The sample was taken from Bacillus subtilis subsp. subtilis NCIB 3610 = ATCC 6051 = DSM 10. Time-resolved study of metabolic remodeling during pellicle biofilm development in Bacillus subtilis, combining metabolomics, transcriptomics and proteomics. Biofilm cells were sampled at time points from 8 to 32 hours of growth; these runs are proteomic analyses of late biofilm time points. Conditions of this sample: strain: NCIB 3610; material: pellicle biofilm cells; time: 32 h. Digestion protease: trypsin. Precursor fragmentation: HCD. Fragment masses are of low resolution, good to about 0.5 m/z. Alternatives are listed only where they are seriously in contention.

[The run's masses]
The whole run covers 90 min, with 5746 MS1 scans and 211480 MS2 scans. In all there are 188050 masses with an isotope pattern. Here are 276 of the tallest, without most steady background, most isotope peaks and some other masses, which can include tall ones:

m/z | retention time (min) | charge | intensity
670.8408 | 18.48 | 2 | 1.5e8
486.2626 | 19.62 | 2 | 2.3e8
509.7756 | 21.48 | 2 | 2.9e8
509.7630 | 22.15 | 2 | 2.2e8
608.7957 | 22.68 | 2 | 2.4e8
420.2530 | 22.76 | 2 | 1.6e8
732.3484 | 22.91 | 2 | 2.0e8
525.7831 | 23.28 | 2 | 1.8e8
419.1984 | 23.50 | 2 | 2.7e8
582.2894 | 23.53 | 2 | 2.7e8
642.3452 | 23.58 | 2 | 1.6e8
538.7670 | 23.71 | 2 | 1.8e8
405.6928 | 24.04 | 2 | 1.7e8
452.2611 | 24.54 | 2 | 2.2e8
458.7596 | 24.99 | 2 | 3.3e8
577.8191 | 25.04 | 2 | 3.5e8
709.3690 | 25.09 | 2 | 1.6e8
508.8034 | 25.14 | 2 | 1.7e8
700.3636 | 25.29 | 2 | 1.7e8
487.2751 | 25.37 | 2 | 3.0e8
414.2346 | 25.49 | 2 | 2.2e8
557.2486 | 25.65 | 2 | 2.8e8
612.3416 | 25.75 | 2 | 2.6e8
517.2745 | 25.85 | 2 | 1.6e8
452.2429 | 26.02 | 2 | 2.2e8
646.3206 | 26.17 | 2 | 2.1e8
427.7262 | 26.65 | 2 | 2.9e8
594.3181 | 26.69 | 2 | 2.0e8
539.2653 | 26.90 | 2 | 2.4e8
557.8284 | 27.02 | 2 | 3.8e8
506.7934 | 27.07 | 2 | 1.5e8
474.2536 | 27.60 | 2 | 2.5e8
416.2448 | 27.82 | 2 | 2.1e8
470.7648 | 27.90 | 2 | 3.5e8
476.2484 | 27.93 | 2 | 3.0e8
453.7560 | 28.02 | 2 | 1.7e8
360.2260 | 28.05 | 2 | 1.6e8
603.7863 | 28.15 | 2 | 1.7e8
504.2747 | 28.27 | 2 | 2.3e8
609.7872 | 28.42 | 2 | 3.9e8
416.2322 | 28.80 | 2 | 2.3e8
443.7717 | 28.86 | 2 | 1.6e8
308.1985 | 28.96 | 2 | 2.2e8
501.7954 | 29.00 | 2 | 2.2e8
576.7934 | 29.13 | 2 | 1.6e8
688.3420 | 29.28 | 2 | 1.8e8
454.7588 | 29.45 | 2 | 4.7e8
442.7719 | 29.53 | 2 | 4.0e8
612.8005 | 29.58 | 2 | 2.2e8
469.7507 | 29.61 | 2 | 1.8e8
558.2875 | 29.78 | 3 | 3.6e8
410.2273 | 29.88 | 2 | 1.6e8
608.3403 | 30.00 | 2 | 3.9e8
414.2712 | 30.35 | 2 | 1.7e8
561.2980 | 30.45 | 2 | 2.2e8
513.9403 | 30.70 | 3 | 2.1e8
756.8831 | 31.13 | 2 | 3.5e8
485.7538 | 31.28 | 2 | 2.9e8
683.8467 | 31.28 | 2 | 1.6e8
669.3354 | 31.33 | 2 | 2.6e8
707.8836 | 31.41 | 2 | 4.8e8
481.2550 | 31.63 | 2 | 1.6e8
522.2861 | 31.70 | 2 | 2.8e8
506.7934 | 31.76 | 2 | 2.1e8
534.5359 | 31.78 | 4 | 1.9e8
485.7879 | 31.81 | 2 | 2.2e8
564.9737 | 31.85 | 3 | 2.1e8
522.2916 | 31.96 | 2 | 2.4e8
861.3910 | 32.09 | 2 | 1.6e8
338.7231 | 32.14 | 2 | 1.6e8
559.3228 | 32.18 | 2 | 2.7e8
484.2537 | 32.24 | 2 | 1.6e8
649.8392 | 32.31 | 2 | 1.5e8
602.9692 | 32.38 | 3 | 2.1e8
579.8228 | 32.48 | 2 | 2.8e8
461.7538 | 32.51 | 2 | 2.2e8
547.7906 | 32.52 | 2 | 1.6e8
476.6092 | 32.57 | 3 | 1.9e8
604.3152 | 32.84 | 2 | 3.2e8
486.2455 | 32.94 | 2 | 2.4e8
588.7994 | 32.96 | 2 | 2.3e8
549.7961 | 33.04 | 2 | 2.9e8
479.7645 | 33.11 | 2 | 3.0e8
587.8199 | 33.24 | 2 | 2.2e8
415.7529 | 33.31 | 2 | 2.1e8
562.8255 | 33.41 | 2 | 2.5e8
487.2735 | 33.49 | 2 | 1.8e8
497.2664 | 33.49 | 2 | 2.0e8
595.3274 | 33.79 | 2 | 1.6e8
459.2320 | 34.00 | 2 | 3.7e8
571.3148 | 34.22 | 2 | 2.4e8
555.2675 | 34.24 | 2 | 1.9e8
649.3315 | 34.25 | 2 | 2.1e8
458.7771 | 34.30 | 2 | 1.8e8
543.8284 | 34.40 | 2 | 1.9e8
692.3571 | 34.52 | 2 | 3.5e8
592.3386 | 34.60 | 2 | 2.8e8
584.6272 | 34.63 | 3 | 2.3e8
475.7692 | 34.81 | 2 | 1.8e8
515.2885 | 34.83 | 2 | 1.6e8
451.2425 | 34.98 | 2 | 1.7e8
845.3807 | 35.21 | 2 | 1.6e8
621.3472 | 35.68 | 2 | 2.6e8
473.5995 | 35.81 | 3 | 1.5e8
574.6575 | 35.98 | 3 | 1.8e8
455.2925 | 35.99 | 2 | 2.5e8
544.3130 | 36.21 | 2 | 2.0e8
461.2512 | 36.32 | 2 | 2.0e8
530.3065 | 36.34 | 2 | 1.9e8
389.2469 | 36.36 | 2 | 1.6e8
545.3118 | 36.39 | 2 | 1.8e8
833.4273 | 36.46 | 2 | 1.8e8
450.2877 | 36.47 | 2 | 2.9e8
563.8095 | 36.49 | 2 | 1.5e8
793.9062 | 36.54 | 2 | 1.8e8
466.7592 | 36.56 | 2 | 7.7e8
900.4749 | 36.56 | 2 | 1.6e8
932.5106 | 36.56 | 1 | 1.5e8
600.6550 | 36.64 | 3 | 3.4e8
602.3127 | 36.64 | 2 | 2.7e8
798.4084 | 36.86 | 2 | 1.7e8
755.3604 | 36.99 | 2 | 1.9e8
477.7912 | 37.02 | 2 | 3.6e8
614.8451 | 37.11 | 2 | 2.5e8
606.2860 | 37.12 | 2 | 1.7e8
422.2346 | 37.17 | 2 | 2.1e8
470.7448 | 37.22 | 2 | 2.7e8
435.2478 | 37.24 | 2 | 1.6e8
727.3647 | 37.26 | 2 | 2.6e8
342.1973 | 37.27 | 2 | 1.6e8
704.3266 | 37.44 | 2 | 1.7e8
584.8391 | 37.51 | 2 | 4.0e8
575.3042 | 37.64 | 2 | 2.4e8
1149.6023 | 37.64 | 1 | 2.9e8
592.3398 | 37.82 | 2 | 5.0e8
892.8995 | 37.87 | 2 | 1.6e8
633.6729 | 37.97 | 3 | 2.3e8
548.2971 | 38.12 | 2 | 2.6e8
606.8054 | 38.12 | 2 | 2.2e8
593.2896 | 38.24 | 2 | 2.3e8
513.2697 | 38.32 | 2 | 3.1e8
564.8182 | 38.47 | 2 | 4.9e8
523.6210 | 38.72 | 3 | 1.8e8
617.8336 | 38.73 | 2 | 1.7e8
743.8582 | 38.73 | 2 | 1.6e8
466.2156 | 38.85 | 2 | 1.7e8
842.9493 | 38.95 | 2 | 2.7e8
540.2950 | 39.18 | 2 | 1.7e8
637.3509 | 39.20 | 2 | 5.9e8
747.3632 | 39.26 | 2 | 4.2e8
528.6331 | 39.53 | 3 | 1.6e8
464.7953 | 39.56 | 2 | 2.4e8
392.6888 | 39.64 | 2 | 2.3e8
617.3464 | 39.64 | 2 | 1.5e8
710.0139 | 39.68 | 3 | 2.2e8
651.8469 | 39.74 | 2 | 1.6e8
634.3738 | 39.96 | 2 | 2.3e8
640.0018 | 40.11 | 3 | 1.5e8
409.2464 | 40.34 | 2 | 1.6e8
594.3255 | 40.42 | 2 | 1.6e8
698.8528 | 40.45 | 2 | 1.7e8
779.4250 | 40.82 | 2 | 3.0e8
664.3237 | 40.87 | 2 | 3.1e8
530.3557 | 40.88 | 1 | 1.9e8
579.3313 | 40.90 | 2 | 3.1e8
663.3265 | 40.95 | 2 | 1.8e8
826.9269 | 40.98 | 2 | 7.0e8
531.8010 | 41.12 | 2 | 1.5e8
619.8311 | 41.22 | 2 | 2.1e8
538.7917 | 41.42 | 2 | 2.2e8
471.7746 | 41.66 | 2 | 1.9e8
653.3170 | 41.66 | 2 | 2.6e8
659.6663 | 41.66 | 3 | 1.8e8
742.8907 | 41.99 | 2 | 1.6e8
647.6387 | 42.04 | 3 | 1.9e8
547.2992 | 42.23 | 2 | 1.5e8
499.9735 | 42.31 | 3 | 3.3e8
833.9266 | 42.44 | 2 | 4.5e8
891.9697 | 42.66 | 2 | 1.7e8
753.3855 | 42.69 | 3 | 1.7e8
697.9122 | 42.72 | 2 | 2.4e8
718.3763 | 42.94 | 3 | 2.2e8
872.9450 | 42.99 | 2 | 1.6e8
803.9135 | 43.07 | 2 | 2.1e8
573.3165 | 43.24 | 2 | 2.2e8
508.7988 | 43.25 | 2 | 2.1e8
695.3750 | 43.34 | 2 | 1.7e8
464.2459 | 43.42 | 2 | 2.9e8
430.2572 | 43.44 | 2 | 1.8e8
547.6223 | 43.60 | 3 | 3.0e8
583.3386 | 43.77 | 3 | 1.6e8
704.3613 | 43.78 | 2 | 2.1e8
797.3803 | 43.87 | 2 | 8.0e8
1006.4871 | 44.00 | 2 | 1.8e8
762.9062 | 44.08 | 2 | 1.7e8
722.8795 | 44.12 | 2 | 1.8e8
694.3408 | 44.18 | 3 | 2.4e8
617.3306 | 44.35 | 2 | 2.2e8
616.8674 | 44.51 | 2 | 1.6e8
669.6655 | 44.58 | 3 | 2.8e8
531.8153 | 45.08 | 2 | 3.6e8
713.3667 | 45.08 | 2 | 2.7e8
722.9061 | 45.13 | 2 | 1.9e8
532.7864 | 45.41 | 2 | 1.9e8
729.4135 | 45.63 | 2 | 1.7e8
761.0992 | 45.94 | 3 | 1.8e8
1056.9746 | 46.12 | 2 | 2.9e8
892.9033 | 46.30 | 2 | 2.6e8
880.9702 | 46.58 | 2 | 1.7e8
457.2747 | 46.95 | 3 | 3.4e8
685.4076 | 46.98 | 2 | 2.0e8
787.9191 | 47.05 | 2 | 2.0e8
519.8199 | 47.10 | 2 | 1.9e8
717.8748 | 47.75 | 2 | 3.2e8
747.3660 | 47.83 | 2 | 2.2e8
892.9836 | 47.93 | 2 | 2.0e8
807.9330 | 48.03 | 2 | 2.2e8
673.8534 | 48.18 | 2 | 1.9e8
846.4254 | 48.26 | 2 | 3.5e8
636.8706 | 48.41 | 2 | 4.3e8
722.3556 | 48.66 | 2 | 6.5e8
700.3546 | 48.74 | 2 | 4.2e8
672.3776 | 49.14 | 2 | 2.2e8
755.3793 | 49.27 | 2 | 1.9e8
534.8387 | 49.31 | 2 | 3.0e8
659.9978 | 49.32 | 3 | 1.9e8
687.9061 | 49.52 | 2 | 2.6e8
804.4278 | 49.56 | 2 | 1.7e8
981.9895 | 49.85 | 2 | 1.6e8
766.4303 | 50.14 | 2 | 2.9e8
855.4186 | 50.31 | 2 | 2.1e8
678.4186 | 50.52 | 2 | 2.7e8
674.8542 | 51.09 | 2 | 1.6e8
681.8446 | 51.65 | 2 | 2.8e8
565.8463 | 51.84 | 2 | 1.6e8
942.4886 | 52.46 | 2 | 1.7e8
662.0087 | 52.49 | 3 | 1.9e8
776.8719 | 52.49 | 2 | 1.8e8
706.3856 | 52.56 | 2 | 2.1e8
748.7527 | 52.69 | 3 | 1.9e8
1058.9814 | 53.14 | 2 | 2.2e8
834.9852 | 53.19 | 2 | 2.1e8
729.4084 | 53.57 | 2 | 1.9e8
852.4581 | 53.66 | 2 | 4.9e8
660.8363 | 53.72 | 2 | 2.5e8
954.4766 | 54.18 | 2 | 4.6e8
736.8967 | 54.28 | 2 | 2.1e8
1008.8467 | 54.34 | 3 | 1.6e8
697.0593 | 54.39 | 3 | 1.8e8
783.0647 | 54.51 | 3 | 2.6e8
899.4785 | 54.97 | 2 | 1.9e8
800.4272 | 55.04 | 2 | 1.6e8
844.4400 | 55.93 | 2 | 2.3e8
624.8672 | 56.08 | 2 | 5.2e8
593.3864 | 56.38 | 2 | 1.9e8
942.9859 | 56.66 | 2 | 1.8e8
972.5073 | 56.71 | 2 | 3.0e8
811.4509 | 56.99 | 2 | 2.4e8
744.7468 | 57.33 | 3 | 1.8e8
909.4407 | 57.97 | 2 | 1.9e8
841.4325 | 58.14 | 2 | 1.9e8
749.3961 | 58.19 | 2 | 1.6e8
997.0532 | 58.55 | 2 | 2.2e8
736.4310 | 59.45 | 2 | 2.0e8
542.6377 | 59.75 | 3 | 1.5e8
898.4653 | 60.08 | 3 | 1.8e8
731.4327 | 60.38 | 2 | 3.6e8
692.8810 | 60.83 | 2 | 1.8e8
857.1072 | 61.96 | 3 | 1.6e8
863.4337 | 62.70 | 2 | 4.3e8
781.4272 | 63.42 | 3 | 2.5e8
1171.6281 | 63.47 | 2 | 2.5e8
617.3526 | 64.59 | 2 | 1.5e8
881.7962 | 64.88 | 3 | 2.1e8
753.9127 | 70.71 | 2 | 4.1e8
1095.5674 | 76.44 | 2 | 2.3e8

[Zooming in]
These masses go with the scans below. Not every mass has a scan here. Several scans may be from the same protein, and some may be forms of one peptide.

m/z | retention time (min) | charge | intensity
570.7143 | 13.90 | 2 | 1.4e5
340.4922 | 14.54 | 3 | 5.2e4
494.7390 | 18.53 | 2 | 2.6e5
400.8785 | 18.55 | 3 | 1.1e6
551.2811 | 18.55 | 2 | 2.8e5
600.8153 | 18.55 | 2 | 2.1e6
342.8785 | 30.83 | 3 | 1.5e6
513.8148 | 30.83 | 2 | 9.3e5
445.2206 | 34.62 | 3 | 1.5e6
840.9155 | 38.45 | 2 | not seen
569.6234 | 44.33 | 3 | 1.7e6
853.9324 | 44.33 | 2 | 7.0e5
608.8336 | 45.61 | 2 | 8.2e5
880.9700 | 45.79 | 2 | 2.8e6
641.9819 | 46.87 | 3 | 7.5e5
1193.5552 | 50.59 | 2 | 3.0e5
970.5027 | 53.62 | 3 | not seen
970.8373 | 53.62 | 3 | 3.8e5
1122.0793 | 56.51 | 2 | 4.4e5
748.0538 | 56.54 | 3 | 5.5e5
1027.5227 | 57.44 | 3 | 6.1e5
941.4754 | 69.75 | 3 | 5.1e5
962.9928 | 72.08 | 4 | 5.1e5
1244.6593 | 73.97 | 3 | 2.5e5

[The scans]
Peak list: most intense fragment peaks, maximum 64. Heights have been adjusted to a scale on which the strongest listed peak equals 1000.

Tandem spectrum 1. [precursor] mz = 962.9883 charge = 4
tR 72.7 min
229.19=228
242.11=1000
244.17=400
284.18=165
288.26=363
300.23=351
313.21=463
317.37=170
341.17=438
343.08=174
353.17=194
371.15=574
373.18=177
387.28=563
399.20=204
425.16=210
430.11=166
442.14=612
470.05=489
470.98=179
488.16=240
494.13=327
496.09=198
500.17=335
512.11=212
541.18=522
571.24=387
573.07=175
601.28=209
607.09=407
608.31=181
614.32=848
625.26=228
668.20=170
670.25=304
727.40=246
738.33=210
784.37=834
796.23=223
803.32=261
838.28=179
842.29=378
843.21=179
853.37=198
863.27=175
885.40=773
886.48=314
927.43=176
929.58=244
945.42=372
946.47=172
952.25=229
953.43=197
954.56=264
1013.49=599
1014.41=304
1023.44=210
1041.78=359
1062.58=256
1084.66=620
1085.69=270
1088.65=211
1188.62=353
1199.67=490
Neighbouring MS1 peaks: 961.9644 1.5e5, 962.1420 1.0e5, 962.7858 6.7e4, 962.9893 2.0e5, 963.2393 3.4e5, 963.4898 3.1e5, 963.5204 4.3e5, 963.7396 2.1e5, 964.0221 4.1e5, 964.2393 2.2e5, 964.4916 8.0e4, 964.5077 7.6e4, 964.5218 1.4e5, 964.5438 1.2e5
ID: unknown

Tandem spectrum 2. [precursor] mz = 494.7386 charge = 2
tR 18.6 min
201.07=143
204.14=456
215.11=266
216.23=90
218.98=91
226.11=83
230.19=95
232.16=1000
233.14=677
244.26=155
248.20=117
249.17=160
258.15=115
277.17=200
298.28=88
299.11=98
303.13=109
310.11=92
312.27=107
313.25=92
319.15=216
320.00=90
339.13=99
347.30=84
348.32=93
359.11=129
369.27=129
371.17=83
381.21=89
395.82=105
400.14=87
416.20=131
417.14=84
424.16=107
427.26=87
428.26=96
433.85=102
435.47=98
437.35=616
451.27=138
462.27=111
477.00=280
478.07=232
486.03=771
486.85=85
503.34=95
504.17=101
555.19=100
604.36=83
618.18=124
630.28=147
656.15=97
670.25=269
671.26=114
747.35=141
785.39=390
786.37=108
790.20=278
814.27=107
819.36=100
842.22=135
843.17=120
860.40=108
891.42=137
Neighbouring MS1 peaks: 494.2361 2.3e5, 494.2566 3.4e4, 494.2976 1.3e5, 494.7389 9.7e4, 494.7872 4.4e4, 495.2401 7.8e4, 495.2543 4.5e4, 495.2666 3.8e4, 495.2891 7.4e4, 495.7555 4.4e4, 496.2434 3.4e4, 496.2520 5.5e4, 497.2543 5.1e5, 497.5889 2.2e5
ID: DSRPVDDGK [confident]
Fragment assignments:
- 204.14: y2+
- 319.15: y3+
- 359.11: b3+
- 416.20: y4-H2O+
- 437.35: y8++
- 486.03: p-H2O++
- 555.19: b5+
- 630.28: y6+
- 670.25: b6+
- 671.26: b6+ 13C
- 785.39: b7+
- 786.37: y7+

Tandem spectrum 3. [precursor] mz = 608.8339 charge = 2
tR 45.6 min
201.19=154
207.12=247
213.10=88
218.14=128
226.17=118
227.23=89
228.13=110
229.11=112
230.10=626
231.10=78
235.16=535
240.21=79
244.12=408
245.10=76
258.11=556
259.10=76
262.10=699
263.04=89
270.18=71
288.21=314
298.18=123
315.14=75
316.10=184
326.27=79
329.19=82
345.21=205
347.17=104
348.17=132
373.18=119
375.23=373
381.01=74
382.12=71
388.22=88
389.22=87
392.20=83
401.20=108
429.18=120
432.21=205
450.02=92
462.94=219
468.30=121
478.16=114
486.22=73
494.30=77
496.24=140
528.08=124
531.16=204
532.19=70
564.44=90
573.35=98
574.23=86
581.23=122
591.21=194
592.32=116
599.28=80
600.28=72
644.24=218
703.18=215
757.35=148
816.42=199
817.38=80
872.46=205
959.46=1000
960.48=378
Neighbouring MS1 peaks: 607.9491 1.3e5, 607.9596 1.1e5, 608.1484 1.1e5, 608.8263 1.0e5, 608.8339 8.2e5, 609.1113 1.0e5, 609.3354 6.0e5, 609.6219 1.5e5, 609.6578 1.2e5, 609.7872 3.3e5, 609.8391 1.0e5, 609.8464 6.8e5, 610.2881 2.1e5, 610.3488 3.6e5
ID: AWSDLLVSTPK [confident]
Fragment assignments:
- 226.17: y2-H2O+
- 230.10: a2+
- 240.21: b2-H2O+
- 244.12: y2+
- 258.11: b2+
- 345.21: y3+ or b3+
- 432.21: y4+
- 531.16: y5+
- 532.19: y5+ 13C
- 573.35: y10++ or b5+
- 644.24: y6+
- 757.35: y7+
- 872.46: y8+
- 959.46: y9+
- 960.48: y9+ 13C

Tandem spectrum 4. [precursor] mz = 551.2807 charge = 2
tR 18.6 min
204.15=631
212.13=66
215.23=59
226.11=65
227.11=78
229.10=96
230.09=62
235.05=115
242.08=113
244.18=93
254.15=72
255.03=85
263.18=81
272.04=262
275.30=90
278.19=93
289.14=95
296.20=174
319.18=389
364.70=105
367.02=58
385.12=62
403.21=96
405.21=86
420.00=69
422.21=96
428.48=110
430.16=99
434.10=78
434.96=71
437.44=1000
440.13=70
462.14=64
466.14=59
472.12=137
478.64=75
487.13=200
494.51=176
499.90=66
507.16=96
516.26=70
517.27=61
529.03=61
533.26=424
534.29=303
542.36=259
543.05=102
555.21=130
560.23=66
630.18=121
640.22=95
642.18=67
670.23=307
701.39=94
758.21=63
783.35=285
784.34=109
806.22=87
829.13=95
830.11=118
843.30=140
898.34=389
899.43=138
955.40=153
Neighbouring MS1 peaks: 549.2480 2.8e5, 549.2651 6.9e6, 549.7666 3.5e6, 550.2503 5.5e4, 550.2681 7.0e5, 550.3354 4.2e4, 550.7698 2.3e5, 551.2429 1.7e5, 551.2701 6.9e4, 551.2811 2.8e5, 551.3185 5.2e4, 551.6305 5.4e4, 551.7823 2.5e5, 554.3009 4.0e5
Relative to scan 2, this peptide measures about 113.08 Da heavier. The two peak together, so the shorter may have broken off the longer in the ion source. Recurring here: that scan's y2+, y3+, y6+ and y8++. Moved by the same mass: scan 2's b3+ to 472.12 (b4+ here), b6+ to 783.35 (b7+ here), b7+ to 898.34 (b8+ here).
ID: LDSRPVDDGK [confident]
Fragment assignments:
- 204.15: y2+
- 229.10: b2+
- 319.18: y3+
- 434.10: y4+
- 437.44: y8++
- 472.12: b4+
- 516.26: y5-NH3+
- 533.26: y5+
- 542.36: p-H2O++
- 630.18: y6+
- 783.35: b7+
- 784.34: b7+ 13C
- 898.34: b8+
- 899.43: b8+ 13C
- 955.40: b9+

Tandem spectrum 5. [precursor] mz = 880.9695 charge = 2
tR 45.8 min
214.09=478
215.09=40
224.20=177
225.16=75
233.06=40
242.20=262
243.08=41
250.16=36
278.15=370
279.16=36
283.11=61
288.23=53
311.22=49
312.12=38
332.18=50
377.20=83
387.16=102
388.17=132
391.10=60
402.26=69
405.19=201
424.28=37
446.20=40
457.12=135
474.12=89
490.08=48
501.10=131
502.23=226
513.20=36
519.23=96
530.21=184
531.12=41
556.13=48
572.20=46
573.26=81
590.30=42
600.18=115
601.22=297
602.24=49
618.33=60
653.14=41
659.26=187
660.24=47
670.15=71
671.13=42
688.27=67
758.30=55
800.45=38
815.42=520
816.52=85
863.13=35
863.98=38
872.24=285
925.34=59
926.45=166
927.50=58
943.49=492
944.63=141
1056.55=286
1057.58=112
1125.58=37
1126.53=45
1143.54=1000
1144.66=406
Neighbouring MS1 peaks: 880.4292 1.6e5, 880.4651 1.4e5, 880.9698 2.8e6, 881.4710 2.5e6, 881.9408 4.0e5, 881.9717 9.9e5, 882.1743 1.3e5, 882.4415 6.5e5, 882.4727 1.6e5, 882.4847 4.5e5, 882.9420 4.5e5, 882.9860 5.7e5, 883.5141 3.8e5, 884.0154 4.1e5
ID: QLYNVSIQGVEQNLR [confident]
Fragment assignments:
- 214.09: a2+
- 224.20: b2-H2O+
- 242.20: b2+
- 288.23: y2+
- 377.20: a3+
- 387.16: b3-H2O+
- 388.17: b3-NH3+
- 402.26: y3+
- 405.19: b3+
- 501.10: b4-H2O+
- 502.23: b4-NH3+
- 513.20: y4-NH3+
- 519.23: b4+
- 530.21: y4+
- 531.12: y4+ 13C
- 590.30: a5+
- 600.18: b5-H2O+
- 601.22: b5-NH3+
- 602.24: b5-NH3+ 13C
- 618.33: b5+
- 659.26: y5+
- 660.24: y5+ 13C
- 688.27: b6-NH3+
- 758.30: y6+
- 800.45: b7-H2O+
- 815.42: y7+
- 816.52: y7+ 13C
- 872.24: p-H2O++
- 926.45: y8-NH3+
- 927.50: y8-NH3+ 13C
- 943.49: y8+
- 944.63: y8+ 13C
- 1056.55: y9+
- 1057.58: y9+ 13C
- 1125.58: y10-H2O+
- 1126.53: y10-NH3+
- 1143.54: y10+
- 1144.66: y10+ 13C

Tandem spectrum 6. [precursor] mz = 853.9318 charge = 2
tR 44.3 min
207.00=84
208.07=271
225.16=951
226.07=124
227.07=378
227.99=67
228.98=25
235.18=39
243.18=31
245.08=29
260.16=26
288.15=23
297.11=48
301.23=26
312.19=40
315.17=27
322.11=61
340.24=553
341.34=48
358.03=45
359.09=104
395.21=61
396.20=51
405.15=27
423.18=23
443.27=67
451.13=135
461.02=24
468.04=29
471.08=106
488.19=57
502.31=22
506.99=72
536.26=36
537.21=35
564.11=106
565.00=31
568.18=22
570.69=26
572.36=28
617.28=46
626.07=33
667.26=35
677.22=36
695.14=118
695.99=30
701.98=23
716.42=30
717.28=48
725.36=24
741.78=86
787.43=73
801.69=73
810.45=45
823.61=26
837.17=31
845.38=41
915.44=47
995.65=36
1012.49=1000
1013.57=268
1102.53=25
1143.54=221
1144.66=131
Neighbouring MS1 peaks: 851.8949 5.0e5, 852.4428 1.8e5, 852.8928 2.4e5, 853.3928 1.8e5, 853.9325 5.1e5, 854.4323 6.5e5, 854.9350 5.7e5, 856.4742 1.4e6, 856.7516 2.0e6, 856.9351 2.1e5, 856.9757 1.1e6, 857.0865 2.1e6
ID: SHPELMPQAVEEALR [confident]
Fragment assignments:
- 207.00: b2-H2O+
- 225.16: b2+
- 288.15: y2+
- 322.11: b3+
- 359.09: y3+
- 423.18: a4+
- 451.13: b4+
- 488.19: y4+
- 536.26: a5+
- 564.11: b5+
- 565.00: b5+ 13C
- 572.36: y10++
- 617.28: y5+
- 667.26: a6+
- 677.22: b6-H2O+
- 695.14: b6+
- 695.99: b6+ 13C
- 716.42: y6+
- 741.78: y13++
- 787.43: y7+
- 810.45: y14++
- 915.44: y8+
- 1012.49: y9+
- 1013.57: y9+ 13C
- 1143.54: y10+
- 1144.66: y10+ 13C

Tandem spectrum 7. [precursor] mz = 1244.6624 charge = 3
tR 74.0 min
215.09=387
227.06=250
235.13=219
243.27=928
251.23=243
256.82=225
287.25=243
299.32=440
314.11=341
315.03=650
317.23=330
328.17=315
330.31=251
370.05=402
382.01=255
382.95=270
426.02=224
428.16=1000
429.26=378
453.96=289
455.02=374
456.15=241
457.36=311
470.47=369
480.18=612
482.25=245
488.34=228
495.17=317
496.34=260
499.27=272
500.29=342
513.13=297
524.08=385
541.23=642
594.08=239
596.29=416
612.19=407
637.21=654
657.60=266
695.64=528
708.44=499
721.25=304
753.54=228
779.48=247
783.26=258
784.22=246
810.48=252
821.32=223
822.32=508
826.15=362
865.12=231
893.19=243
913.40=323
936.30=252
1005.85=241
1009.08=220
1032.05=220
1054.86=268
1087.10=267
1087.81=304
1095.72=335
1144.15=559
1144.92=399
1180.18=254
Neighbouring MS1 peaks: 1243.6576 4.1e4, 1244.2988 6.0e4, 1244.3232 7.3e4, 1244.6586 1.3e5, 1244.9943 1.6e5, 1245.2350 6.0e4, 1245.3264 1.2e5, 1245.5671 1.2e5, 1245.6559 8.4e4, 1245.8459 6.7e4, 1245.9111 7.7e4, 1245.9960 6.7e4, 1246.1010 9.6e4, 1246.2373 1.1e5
ID: LEANIALTSLISAFPHMEC[+57.0215]VSITPIENSVIYGLK as its M+1 isotope [fairly confident]
Fragment assignments:
- 215.09: a2+
- 243.27: b2+
- 314.11: b3+
- 317.23: y3+
- 428.16: b4+
- 429.26: b4+ 13C
- 480.18: y4+
- 541.23: b5+
- 612.19: b6+
- 779.48: y7+
- 913.40: b9+
- 1095.72: y19++
- 1144.15: y20++

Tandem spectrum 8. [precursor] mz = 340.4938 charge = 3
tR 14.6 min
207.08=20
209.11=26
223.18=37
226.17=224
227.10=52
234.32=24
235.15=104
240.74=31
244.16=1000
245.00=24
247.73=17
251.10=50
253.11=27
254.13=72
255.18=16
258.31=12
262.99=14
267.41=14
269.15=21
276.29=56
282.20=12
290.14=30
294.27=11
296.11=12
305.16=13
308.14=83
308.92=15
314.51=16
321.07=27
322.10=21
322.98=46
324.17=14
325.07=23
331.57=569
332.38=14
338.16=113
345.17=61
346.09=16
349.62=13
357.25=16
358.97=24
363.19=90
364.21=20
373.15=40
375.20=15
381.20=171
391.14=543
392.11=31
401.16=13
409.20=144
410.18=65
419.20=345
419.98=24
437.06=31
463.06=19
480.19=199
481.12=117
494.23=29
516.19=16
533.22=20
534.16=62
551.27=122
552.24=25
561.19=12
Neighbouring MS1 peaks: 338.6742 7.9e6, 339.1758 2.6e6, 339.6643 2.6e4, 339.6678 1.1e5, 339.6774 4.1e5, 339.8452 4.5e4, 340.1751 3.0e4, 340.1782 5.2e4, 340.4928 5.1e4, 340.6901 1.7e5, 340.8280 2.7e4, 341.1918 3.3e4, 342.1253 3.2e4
ID: DAGNEKEEK [fairly confident]
Fragment assignments:
- 226.17: b3-H2O+
- 235.15: b5-H2O++
- 244.16: b3+ or b5++
- 276.29: y2+
- 308.14: b6++
- 331.57: y5++

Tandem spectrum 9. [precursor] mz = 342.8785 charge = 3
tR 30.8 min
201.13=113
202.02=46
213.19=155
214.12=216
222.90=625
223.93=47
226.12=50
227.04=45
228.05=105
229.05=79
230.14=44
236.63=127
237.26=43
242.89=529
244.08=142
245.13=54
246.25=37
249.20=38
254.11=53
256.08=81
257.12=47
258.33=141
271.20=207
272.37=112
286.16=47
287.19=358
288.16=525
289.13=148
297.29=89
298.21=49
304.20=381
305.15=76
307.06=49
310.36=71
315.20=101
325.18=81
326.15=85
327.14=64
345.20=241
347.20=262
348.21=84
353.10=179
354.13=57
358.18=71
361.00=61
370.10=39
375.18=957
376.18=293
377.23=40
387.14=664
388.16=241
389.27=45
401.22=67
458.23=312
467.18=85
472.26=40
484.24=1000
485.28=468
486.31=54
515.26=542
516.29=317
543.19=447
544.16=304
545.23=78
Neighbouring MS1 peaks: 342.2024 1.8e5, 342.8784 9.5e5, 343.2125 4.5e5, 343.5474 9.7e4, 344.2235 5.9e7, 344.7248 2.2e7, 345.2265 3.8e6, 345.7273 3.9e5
ID: FRAPAPVLR [confident]
Fragment assignments:
- 236.63: b4++
- 242.89: y4++
- 288.16: y2+
- 304.20: b2+
- 347.20: a3+
- 358.18: b3-NH3+
- 375.18: b3+
- 376.18: b3+ 13C
- 387.14: y3+
- 388.16: y3+ 13C
- 472.26: b4+
- 484.24: y4+
- 543.19: b5+

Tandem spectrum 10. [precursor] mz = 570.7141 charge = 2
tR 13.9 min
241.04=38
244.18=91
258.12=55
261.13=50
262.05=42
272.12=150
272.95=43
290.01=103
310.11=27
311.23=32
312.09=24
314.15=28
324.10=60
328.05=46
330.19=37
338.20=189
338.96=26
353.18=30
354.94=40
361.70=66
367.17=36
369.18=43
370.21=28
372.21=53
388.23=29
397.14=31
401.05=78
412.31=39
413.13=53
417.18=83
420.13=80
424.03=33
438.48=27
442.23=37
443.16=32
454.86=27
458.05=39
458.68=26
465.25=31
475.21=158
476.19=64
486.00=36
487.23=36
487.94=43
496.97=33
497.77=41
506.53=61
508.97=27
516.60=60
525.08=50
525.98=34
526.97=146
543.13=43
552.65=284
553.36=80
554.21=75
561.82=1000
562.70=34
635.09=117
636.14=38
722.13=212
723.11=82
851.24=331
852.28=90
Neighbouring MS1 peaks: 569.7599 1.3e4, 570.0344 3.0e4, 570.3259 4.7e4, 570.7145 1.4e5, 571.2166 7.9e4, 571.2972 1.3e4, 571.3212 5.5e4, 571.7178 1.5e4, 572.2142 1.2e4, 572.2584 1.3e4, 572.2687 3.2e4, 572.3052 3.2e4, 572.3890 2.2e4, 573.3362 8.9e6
ID: EC[+57.0215]ESC[+57.0215]HYR [confident]
Fragment assignments:
- 272.12: b2-H2O+
- 290.01: b2+
- 338.20: y2+
- 401.05: b3-H2O+
- 417.18: y6-H2O++
- 475.21: y3+
- 476.19: y3+ 13C
- 561.82: p-H2O++
- 635.09: y4+
- 636.14: y4+ 13C
- 722.13: y5+
- 723.11: y5+ 13C
- 851.24: y6+
- 852.28: y6+ 13C

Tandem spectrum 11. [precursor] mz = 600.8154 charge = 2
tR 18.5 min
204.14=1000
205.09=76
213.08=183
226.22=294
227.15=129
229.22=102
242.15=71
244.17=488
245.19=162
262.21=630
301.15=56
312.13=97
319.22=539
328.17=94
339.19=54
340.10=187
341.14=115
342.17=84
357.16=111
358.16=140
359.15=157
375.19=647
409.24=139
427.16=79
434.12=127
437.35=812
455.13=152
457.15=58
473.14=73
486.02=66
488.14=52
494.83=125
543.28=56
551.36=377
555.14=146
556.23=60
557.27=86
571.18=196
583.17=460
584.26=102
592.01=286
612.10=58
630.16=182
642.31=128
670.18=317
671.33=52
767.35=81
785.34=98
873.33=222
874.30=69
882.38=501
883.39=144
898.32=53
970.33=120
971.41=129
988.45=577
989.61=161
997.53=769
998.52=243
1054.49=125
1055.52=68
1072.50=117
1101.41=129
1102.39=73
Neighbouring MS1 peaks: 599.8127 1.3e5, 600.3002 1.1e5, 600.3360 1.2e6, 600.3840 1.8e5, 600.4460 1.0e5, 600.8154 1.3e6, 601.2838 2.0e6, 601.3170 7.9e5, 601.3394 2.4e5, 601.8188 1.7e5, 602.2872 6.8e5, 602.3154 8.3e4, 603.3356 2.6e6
Against scan 4, this peptide measures about 99.07 Da heavier. The two peak together, so the shorter may have broken off the longer in the ion source. The peaks in common include that scan's y2+, y3+, y4+, y6+ and y8++. Moved by the same mass: that scan's b2+ to 328.17 (b3+ here), b4+ to 571.18 (b5+ here), b7+ to 882.38 (b8+ here), b8+ to 997.53 (b9+ here), b9+ to 1054.49 (b10+ here).
ID: VLDSRPVDDGK [confident]
Fragment assignments:
- 204.14: y2+
- 213.08: b2+
- 301.15: y3-H2O+
- 319.22: y3+
- 328.17: b3+
- 434.12: y4+
- 437.35: y8++
- 494.83: y9++
- 543.28: a5+
- 551.36: y10++
- 571.18: b5+
- 592.01: p-H2O++
- 612.10: y6-H2O+
- 630.16: y6+
- 767.35: b7+
- 873.33: y8+
- 874.30: y8+ 13C
- 882.38: b8+
- 883.39: b8+ 13C
- 970.33: y9-H2O+
- 971.41: y9-NH3+
- 988.45: y9+
- 989.61: y9+ 13C
- 997.53: b9+
- 998.52: b9+ 13C
- 1054.49: b10+
- 1055.52: b10+ 13C
- 1101.41: y10+
- 1102.39: y10+ 13C

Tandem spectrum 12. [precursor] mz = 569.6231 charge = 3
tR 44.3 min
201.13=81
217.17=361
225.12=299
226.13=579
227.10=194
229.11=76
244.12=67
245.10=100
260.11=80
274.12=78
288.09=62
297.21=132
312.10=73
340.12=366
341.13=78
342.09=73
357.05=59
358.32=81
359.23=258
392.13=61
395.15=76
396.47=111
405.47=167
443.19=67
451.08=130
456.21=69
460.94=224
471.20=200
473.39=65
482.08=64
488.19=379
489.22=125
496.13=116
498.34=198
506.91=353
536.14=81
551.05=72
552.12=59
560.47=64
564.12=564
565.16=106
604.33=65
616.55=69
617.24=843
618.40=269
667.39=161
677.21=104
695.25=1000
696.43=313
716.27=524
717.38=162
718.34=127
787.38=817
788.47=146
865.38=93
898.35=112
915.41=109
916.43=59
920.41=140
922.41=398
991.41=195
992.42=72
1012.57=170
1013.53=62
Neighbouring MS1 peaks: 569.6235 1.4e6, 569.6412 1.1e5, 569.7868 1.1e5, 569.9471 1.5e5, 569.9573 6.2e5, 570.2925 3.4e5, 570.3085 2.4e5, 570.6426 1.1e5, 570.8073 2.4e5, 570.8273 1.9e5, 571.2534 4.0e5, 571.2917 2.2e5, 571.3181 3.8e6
Same neutral mass as scan 6, in a different charge state and at about the same time. The peaks in common include scan 6's y2+, y3+, y4+, y5+, y6+, y7+, y8+ and y9+.
ID: SHPELMPQAVEEALR [confident]
Fragment assignments:
- 225.12: b2+
- 226.13: b4++
- 288.09: y2+
- 359.23: y3+
- 451.08: b4+
- 460.94: b8++
- 471.20: y4-NH3+
- 488.19: y4+
- 489.22: y4+ 13C
- 496.13: b9++
- 506.91: y9++
- 564.12: b5+
- 565.16: b5+ 13C
- 617.24: y5+
- 618.40: y5+ 13C
- 677.21: b6-H2O+
- 695.25: b6+
- 696.43: b6+ 13C
- 716.27: y6+
- 717.38: y6+ 13C
- 787.38: y7+
- 788.47: y7+ 13C
- 915.41: y8+
- 916.43: y8+ 13C
- 920.41: b8+
- 991.41: b9+
- 992.42: b9+ 13C
- 1012.57: y9+
- 1013.53: y9+ 13C

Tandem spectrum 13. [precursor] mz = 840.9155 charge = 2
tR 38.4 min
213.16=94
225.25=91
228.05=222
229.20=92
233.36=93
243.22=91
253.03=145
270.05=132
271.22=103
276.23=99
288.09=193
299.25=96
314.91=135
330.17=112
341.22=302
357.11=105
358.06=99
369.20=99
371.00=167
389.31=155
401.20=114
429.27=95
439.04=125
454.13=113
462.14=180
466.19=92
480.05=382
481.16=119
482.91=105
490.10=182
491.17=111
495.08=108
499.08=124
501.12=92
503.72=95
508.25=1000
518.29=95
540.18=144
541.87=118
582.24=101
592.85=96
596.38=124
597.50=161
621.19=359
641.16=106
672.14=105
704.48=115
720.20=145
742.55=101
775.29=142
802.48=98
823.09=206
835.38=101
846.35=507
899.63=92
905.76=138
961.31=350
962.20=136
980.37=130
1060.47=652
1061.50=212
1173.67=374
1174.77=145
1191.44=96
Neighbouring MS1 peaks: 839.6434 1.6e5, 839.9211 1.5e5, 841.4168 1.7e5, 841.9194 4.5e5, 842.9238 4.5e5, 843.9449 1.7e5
ID: [-17.0265]-QATSHIVDAAGEELTR [confident]
Fragment assignments:
- 276.23: y2+
- 371.00: b4+
- 389.31: y3+
- 480.05: a5+ or b10-H2O++
- 490.10: b5-H2O+
- 501.12: y4-NH3+
- 508.25: b5+
- 518.29: y4+
- 621.19: b6+
- 704.48: y6+
- 720.20: b7+
- 775.29: y7+
- 835.38: b8+
- 846.35: y8+
- 961.31: y9+
- 962.20: y9+ 13C
- 1060.47: y10+
- 1061.50: y10+ 13C
- 1173.67: y11+
- 1174.77: y11+ 13C

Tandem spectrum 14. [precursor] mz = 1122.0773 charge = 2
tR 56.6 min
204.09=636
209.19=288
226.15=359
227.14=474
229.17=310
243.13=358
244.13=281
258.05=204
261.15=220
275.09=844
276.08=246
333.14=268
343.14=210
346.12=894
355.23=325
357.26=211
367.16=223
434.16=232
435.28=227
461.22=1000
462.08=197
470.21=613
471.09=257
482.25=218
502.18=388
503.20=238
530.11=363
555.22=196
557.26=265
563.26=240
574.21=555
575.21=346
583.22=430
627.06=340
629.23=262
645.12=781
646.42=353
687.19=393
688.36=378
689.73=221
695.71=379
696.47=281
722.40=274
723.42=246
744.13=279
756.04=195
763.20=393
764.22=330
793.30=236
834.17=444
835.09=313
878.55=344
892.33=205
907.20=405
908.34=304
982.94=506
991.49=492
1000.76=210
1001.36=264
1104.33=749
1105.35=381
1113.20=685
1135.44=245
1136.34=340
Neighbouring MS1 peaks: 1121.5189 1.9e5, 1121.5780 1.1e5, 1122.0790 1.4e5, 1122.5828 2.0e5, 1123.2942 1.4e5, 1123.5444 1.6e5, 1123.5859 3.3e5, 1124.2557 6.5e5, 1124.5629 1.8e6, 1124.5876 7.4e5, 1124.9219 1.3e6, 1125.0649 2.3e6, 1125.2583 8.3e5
ID: NKPEQDIISILVEAEETGEK as its M+1 isotope [leaning]; alternatively N[+0.9840]KPEQDIISILVEAEETGEK [doubtful]; alternatively NKPEQ[+0.9840]DIISILVEAEETGEK [doubtful]
Fragment assignments, taking the likeliest candidate:
- 226.15: b2-NH3+
- 243.13: b2+
- 258.05: y2-H2O+
- 333.14: y3+
- 434.16: y4+
- 563.26: y5+
- 763.20: y7+
- 892.33: y8+
- 991.49: y9+
- 1000.76: y18++
- 1104.33: y10+
- 1105.35: y10+ 13C

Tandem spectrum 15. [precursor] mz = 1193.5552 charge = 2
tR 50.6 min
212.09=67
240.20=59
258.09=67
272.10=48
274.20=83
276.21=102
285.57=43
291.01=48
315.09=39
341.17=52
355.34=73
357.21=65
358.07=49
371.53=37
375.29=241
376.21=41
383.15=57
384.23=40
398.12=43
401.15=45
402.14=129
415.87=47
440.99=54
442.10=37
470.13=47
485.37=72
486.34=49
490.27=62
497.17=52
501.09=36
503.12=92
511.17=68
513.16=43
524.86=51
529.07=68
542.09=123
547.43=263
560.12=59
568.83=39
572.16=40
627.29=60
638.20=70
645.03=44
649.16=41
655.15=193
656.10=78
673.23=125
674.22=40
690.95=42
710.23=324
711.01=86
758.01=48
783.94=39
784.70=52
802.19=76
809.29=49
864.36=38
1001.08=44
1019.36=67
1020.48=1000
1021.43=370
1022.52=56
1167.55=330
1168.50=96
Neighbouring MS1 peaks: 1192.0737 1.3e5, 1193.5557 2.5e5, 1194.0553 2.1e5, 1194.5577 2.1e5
ID: SGEQTGIEGC[+57.0215]LSFPNVYGDVTR [confident]
Fragment assignments:
- 258.09: y2-H2O+
- 274.20: b3+
- 276.21: y2+
- 357.21: y3-H2O+
- 375.29: y3+
- 376.21: y3+ 13C
- 402.14: b4+
- 490.27: y4+
- 503.12: b5+
- 542.09: b6-H2O+
- 547.43: y5+
- 560.12: b6+
- 655.15: b7-H2O+
- 656.10: b7-H2O+ 13C
- 673.23: b7+
- 674.22: b7+ 13C
- 710.23: y6+
- 802.19: b8+
- 809.29: y7+
- 1019.36: b10+
- 1020.48: y9+
- 1021.43: y9+ 13C
- 1167.55: y10+
- 1168.50: y10+ 13C

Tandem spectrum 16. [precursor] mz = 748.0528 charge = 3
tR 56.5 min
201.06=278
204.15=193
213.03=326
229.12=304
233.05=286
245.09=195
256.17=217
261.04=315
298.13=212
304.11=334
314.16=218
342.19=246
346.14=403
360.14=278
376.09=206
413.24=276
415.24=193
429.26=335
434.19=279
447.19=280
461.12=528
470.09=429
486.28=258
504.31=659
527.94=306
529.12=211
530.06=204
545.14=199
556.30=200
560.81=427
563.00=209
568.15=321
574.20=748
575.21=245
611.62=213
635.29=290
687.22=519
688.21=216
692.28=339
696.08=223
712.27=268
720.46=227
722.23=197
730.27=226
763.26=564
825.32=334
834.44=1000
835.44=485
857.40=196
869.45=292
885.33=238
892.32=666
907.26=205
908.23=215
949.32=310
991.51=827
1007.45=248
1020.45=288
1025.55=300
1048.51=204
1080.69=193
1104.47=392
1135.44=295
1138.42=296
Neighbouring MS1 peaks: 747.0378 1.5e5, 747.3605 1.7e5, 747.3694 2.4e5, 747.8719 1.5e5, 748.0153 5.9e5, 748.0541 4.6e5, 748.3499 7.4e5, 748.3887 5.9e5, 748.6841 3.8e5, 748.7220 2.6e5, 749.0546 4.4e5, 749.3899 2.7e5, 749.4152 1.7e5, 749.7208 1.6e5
ID: NKPEQDIISILVEAEETGEK [confident]
Fragment assignments:
- 413.24: b7++
- 434.19: y4+
- 545.14: y5-H2O+
- 692.28: y6+
- 712.27: b6+
- 763.26: y7+
- 825.32: b7+
- 892.32: y8+
- 991.51: y9+
- 1007.45: b9-H2O+
- 1025.55: b9+
- 1048.51: b19++
- 1104.47: y10+
- 1138.42: b10+

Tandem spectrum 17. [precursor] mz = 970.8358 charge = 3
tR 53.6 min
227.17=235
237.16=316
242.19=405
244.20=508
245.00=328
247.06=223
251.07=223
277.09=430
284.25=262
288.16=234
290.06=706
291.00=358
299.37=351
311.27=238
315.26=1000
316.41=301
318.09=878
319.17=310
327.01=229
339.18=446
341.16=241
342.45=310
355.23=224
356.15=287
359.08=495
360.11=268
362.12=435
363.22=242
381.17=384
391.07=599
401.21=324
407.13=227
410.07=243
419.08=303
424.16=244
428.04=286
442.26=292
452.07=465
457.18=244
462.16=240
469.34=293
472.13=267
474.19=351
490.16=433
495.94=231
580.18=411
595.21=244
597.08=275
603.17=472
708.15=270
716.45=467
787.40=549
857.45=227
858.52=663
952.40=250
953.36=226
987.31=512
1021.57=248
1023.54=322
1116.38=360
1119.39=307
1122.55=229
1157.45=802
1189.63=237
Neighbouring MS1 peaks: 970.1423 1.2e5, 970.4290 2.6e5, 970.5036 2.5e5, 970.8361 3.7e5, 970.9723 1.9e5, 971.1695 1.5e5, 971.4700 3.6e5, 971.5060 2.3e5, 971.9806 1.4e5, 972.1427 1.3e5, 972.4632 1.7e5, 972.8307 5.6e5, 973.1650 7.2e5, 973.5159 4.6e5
ID: GIANLQPYTIGEGDTAADVSDIILTHPK as its M+1 isotope [fairly confident]
Fragment assignments:
- 227.17: y2-NH3+
- 242.19: b3+
- 244.20: y2+
- 356.15: b4+
- 381.17: y3+
- 469.34: b5+
- 595.21: y5+
- 857.45: b8+
- 987.31: b20++
- 1023.54: y9+
- 1122.55: y10+
- 1157.45: y22++

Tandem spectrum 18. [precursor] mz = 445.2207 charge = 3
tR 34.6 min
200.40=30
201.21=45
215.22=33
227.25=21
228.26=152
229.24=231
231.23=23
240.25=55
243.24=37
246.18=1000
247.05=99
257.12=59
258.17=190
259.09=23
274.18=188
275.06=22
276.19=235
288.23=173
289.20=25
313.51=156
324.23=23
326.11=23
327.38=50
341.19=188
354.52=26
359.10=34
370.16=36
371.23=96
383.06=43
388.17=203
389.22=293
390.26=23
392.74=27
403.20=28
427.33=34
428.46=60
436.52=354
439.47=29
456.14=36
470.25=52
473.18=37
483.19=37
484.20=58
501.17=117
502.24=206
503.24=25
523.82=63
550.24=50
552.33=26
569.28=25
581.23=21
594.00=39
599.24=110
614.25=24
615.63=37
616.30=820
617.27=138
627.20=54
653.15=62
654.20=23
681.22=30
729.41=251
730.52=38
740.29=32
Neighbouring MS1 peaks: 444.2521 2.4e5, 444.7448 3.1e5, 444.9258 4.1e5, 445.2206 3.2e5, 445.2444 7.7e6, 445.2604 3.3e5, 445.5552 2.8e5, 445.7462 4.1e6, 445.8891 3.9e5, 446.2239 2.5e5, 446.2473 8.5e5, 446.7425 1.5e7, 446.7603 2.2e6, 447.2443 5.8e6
ID: FDRPHMFDIR [leaning]
Fragment assignments:
- 288.23: y2+
- 341.19: y5++
- 403.20: y3+
- 550.24: y4+

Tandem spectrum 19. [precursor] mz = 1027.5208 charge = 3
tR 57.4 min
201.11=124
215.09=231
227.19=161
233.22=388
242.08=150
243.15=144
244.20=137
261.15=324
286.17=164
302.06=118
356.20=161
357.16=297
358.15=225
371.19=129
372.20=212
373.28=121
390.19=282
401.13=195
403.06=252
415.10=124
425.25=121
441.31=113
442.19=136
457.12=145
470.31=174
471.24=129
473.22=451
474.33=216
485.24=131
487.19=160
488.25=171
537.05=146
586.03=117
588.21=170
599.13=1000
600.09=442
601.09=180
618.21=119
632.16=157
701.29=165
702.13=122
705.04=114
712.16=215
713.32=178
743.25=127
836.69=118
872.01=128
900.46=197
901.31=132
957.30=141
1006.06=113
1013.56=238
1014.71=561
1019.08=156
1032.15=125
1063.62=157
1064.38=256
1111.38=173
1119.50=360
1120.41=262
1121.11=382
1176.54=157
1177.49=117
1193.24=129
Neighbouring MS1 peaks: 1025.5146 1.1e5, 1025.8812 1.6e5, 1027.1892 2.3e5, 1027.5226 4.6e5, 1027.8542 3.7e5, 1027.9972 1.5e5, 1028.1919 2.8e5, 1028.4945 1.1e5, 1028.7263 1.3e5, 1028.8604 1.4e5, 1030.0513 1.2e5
ID: AAVDIEELLVN[+0.9840]GDTSSSDSYLAQLDGIRK [leaning]; alternatively AAVDIEELLVNGDTSSSDSYLAQLDGIRK as its M+1 isotope [doubtful]
Fragment assignments, taking the likeliest candidate:
- 242.08: b3+
- 286.17: y2-NH3+
- 357.16: b4+
- 470.31: b5+
- 473.22: y4+
- 588.21: y5+
- 599.13: b6+
- 600.09: b6+ 13C
- 701.29: y6+
- 900.46: y8+
- 901.31: y8+ 13C
- 1013.56: y9+
- 1014.71: y19++
- 1176.54: y10+
- 1177.49: y10+ 13C

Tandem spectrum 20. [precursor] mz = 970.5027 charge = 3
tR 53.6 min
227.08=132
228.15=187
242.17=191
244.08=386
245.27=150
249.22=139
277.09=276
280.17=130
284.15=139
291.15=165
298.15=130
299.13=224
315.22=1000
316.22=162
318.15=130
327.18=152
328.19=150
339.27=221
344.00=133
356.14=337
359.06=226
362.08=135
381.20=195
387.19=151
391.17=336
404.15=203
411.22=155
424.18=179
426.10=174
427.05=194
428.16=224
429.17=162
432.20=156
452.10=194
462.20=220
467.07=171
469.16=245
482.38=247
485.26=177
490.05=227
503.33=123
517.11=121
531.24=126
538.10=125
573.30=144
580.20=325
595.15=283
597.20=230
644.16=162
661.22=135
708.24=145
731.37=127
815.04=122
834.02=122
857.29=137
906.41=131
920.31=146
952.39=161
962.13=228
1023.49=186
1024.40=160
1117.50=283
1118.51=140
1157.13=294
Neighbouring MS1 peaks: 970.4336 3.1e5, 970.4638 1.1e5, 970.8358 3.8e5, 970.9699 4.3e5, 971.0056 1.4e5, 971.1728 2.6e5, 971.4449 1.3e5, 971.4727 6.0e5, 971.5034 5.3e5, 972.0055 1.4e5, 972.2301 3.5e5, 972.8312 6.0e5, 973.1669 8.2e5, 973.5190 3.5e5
ID: GIANLQPYTIGEGDTAADVSDIILTHPK [fairly confident]
Fragment assignments:
- 227.08: y2-NH3+
- 242.17: b3+
- 244.08: y2+
- 356.14: b4+
- 381.20: y3+
- 469.16: b5+
- 482.38: y4+
- 580.20: b6-NH3+
- 595.15: y5+
- 597.20: b6+
- 708.24: y6+
- 857.29: b8+
- 1023.49: y9+
- 1157.13: y22++

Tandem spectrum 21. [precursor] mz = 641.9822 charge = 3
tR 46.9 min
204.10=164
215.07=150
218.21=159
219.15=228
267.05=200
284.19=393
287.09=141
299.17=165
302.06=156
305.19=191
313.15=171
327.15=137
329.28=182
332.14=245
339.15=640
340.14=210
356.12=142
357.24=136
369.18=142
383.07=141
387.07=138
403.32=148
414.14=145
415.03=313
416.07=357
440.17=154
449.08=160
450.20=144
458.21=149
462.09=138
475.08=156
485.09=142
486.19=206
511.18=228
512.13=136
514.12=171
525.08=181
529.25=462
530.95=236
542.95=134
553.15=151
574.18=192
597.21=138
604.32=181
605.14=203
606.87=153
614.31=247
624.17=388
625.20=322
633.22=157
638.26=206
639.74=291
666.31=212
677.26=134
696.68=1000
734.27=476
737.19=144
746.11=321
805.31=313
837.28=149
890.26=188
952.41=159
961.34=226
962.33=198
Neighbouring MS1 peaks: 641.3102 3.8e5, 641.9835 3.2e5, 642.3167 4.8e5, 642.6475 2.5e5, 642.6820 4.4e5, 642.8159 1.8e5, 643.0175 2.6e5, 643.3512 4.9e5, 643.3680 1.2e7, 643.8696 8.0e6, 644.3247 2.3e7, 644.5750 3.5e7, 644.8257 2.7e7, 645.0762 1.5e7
ID: EGDMVLAFVASANRDEAK as its M+1 isotope [confident]
Fragment assignments:
- 218.21: y2+
- 284.19: b3-H2O+
- 302.06: b3+
- 462.09: y4+
- 514.12: b5-H2O+
- 530.95: y10++
- 604.32: y11++
- 639.74: y12++
- 696.68: y13++
- 746.11: y14++
- 890.26: y8+
- 961.34: y9+

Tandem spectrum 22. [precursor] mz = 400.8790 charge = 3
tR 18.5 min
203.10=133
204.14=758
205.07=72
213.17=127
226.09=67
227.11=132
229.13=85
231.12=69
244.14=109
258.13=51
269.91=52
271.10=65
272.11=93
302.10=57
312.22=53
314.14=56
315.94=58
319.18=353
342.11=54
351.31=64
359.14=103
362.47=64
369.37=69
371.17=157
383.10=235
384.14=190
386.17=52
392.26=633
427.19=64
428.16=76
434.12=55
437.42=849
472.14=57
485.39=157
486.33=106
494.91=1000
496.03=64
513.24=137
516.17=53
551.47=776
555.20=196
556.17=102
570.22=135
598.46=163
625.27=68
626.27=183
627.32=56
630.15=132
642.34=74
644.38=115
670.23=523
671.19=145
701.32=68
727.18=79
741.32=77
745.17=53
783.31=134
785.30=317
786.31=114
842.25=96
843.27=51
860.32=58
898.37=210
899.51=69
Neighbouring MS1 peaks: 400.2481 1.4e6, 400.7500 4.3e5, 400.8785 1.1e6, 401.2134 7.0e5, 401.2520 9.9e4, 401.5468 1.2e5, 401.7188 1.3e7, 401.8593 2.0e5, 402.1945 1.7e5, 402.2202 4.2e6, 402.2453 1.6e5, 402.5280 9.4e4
The same neutral mass as scan 11, in a different charge state and at about the same time. Recurring here: that scan's b2+, y2+, y3+, y4+, y6+, y8++, y9++ and y10++.
ID: VLDSRPVDDGK [confident]
Fragment assignments:
- 204.14: y2+
- 213.17: b2+
- 302.10: y3-NH3+
- 315.94: y6++
- 319.18: y3+
- 434.12: y4+
- 437.42: y8++
- 494.91: y9++
- 551.47: y10++
- 630.15: y6+

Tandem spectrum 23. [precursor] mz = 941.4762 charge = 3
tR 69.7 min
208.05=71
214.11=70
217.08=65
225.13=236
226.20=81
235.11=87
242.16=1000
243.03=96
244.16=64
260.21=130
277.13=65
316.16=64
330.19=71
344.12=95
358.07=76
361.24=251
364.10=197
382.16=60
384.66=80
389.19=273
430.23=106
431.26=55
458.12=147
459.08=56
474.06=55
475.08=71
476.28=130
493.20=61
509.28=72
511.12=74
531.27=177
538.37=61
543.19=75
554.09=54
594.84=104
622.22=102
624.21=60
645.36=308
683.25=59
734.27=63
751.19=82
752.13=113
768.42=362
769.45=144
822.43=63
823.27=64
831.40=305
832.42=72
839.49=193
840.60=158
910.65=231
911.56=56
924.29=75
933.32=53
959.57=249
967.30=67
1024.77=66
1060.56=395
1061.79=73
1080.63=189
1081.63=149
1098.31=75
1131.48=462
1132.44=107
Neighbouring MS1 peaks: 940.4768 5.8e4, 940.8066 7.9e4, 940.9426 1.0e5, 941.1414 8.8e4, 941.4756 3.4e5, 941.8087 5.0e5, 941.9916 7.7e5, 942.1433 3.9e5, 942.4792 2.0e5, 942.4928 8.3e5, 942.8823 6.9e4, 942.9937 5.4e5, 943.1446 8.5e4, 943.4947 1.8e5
ID: LLDDMYDTMLEMDGVGLAAPQIGILK [fairly confident]
Fragment assignments:
- 242.16: y2-H2O+
- 260.21: y2+
- 384.66: y7++
- 430.23: y4+
- 751.19: b6+
- 768.42: y7+
- 769.45: y7+ 13C
- 839.49: y8+
- 910.65: y9+
- 911.56: y9+ 13C
- 967.30: b8+
- 1080.63: y11+
- 1081.63: y11+ 13C
- 1098.31: b9+
- 1131.48: b21-H2O++

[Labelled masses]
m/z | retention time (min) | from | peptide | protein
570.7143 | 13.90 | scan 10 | EC[+57.0215]ESC[+57.0215]HYR | nrdR
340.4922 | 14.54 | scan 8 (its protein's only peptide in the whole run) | DAGNEKEEK | Uncharacterized protein (A0AAX3RIE1) (rests on one peptide)
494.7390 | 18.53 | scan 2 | DSRPVDDGK | nrdR
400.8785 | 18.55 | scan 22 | VLDSRPVDDGK | nrdR
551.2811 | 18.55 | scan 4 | LDSRPVDDGK | nrdR
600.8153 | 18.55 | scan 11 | VLDSRPVDDGK | nrdR
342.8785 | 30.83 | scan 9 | FRAPAPVLR | yjiB
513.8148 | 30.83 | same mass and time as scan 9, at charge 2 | FRAPAPVLR | yjiB
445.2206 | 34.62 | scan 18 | FDRPHMFDIR (uncertain) | yjiB, if the peptide is right
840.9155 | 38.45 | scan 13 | [-17.0265]-QATSHIVDAAGEELTR | yqbE
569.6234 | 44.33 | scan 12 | SHPELMPQAVEEALR | yjiB
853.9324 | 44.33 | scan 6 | SHPELMPQAVEEALR | yjiB
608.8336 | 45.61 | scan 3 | AWSDLLVSTPK | yjiB
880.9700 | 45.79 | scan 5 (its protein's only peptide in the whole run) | QLYNVSIQGVEQNLR | cotF (rests on one peptide)
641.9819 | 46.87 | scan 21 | EGDMVLAFVASANRDEAK as its M+1 isotope | yjiB
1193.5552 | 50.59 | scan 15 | SGEQTGIEGC[+57.0215]LSFPNVYGDVTR | defA
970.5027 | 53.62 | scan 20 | GIANLQPYTIGEGDTAADVSDIILTHPK | yqbE
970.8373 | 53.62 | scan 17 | GIANLQPYTIGEGDTAADVSDIILTHPK as its M+1 isotope | yqbE
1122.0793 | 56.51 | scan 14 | NKPEQDIISILVEAEETGEK as its M+1 isotope (uncertain) | yjiB
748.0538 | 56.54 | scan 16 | NKPEQDIISILVEAEETGEK | yjiB
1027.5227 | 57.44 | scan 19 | AAVDIEELLVN[+0.9840]GDTSSSDSYLAQLDGIRK (uncertain) | yqbE
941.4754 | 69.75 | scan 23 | LLDDMYDTMLEMDGVGLAAPQIGILK | defA
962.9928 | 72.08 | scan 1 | unknown | -
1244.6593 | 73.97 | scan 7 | LEANIALTSLISAFPHMEC[+57.0215]VSITPIENSVIYGLK as its M+1 isotope | yjiB

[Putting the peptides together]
- Scans 2, 4, 10, 11 and 22: 4 peptides of Transcriptional repressor NrdR (nrdR, Q45549). These scans cover residues 13-23 and 30-37 of its 152 residues.
- Scans 3, 6, 7, 9, 12, 14, 16 and 21: 6 peptides of Putative cytochrome P450 YjiB (yjiB, O34374). These scans cover residues 160-170, 204-223, 267-290, 306-323 and 357-390 of its 396 residues. Scan 18 may belong here too.
- Scans 13, 17, 19 and 20: 3 peptides of Putative prophage capsid protein YqbE (yqbE, P45921). These scans cover residues 128-172 and 235-262 of its 311 residues.
- Scans 15 and 23: 2 peptides of Peptide deformylase 1 (defA, P94462). These scans cover residues 31-56 and 81-102 of its 160 residues.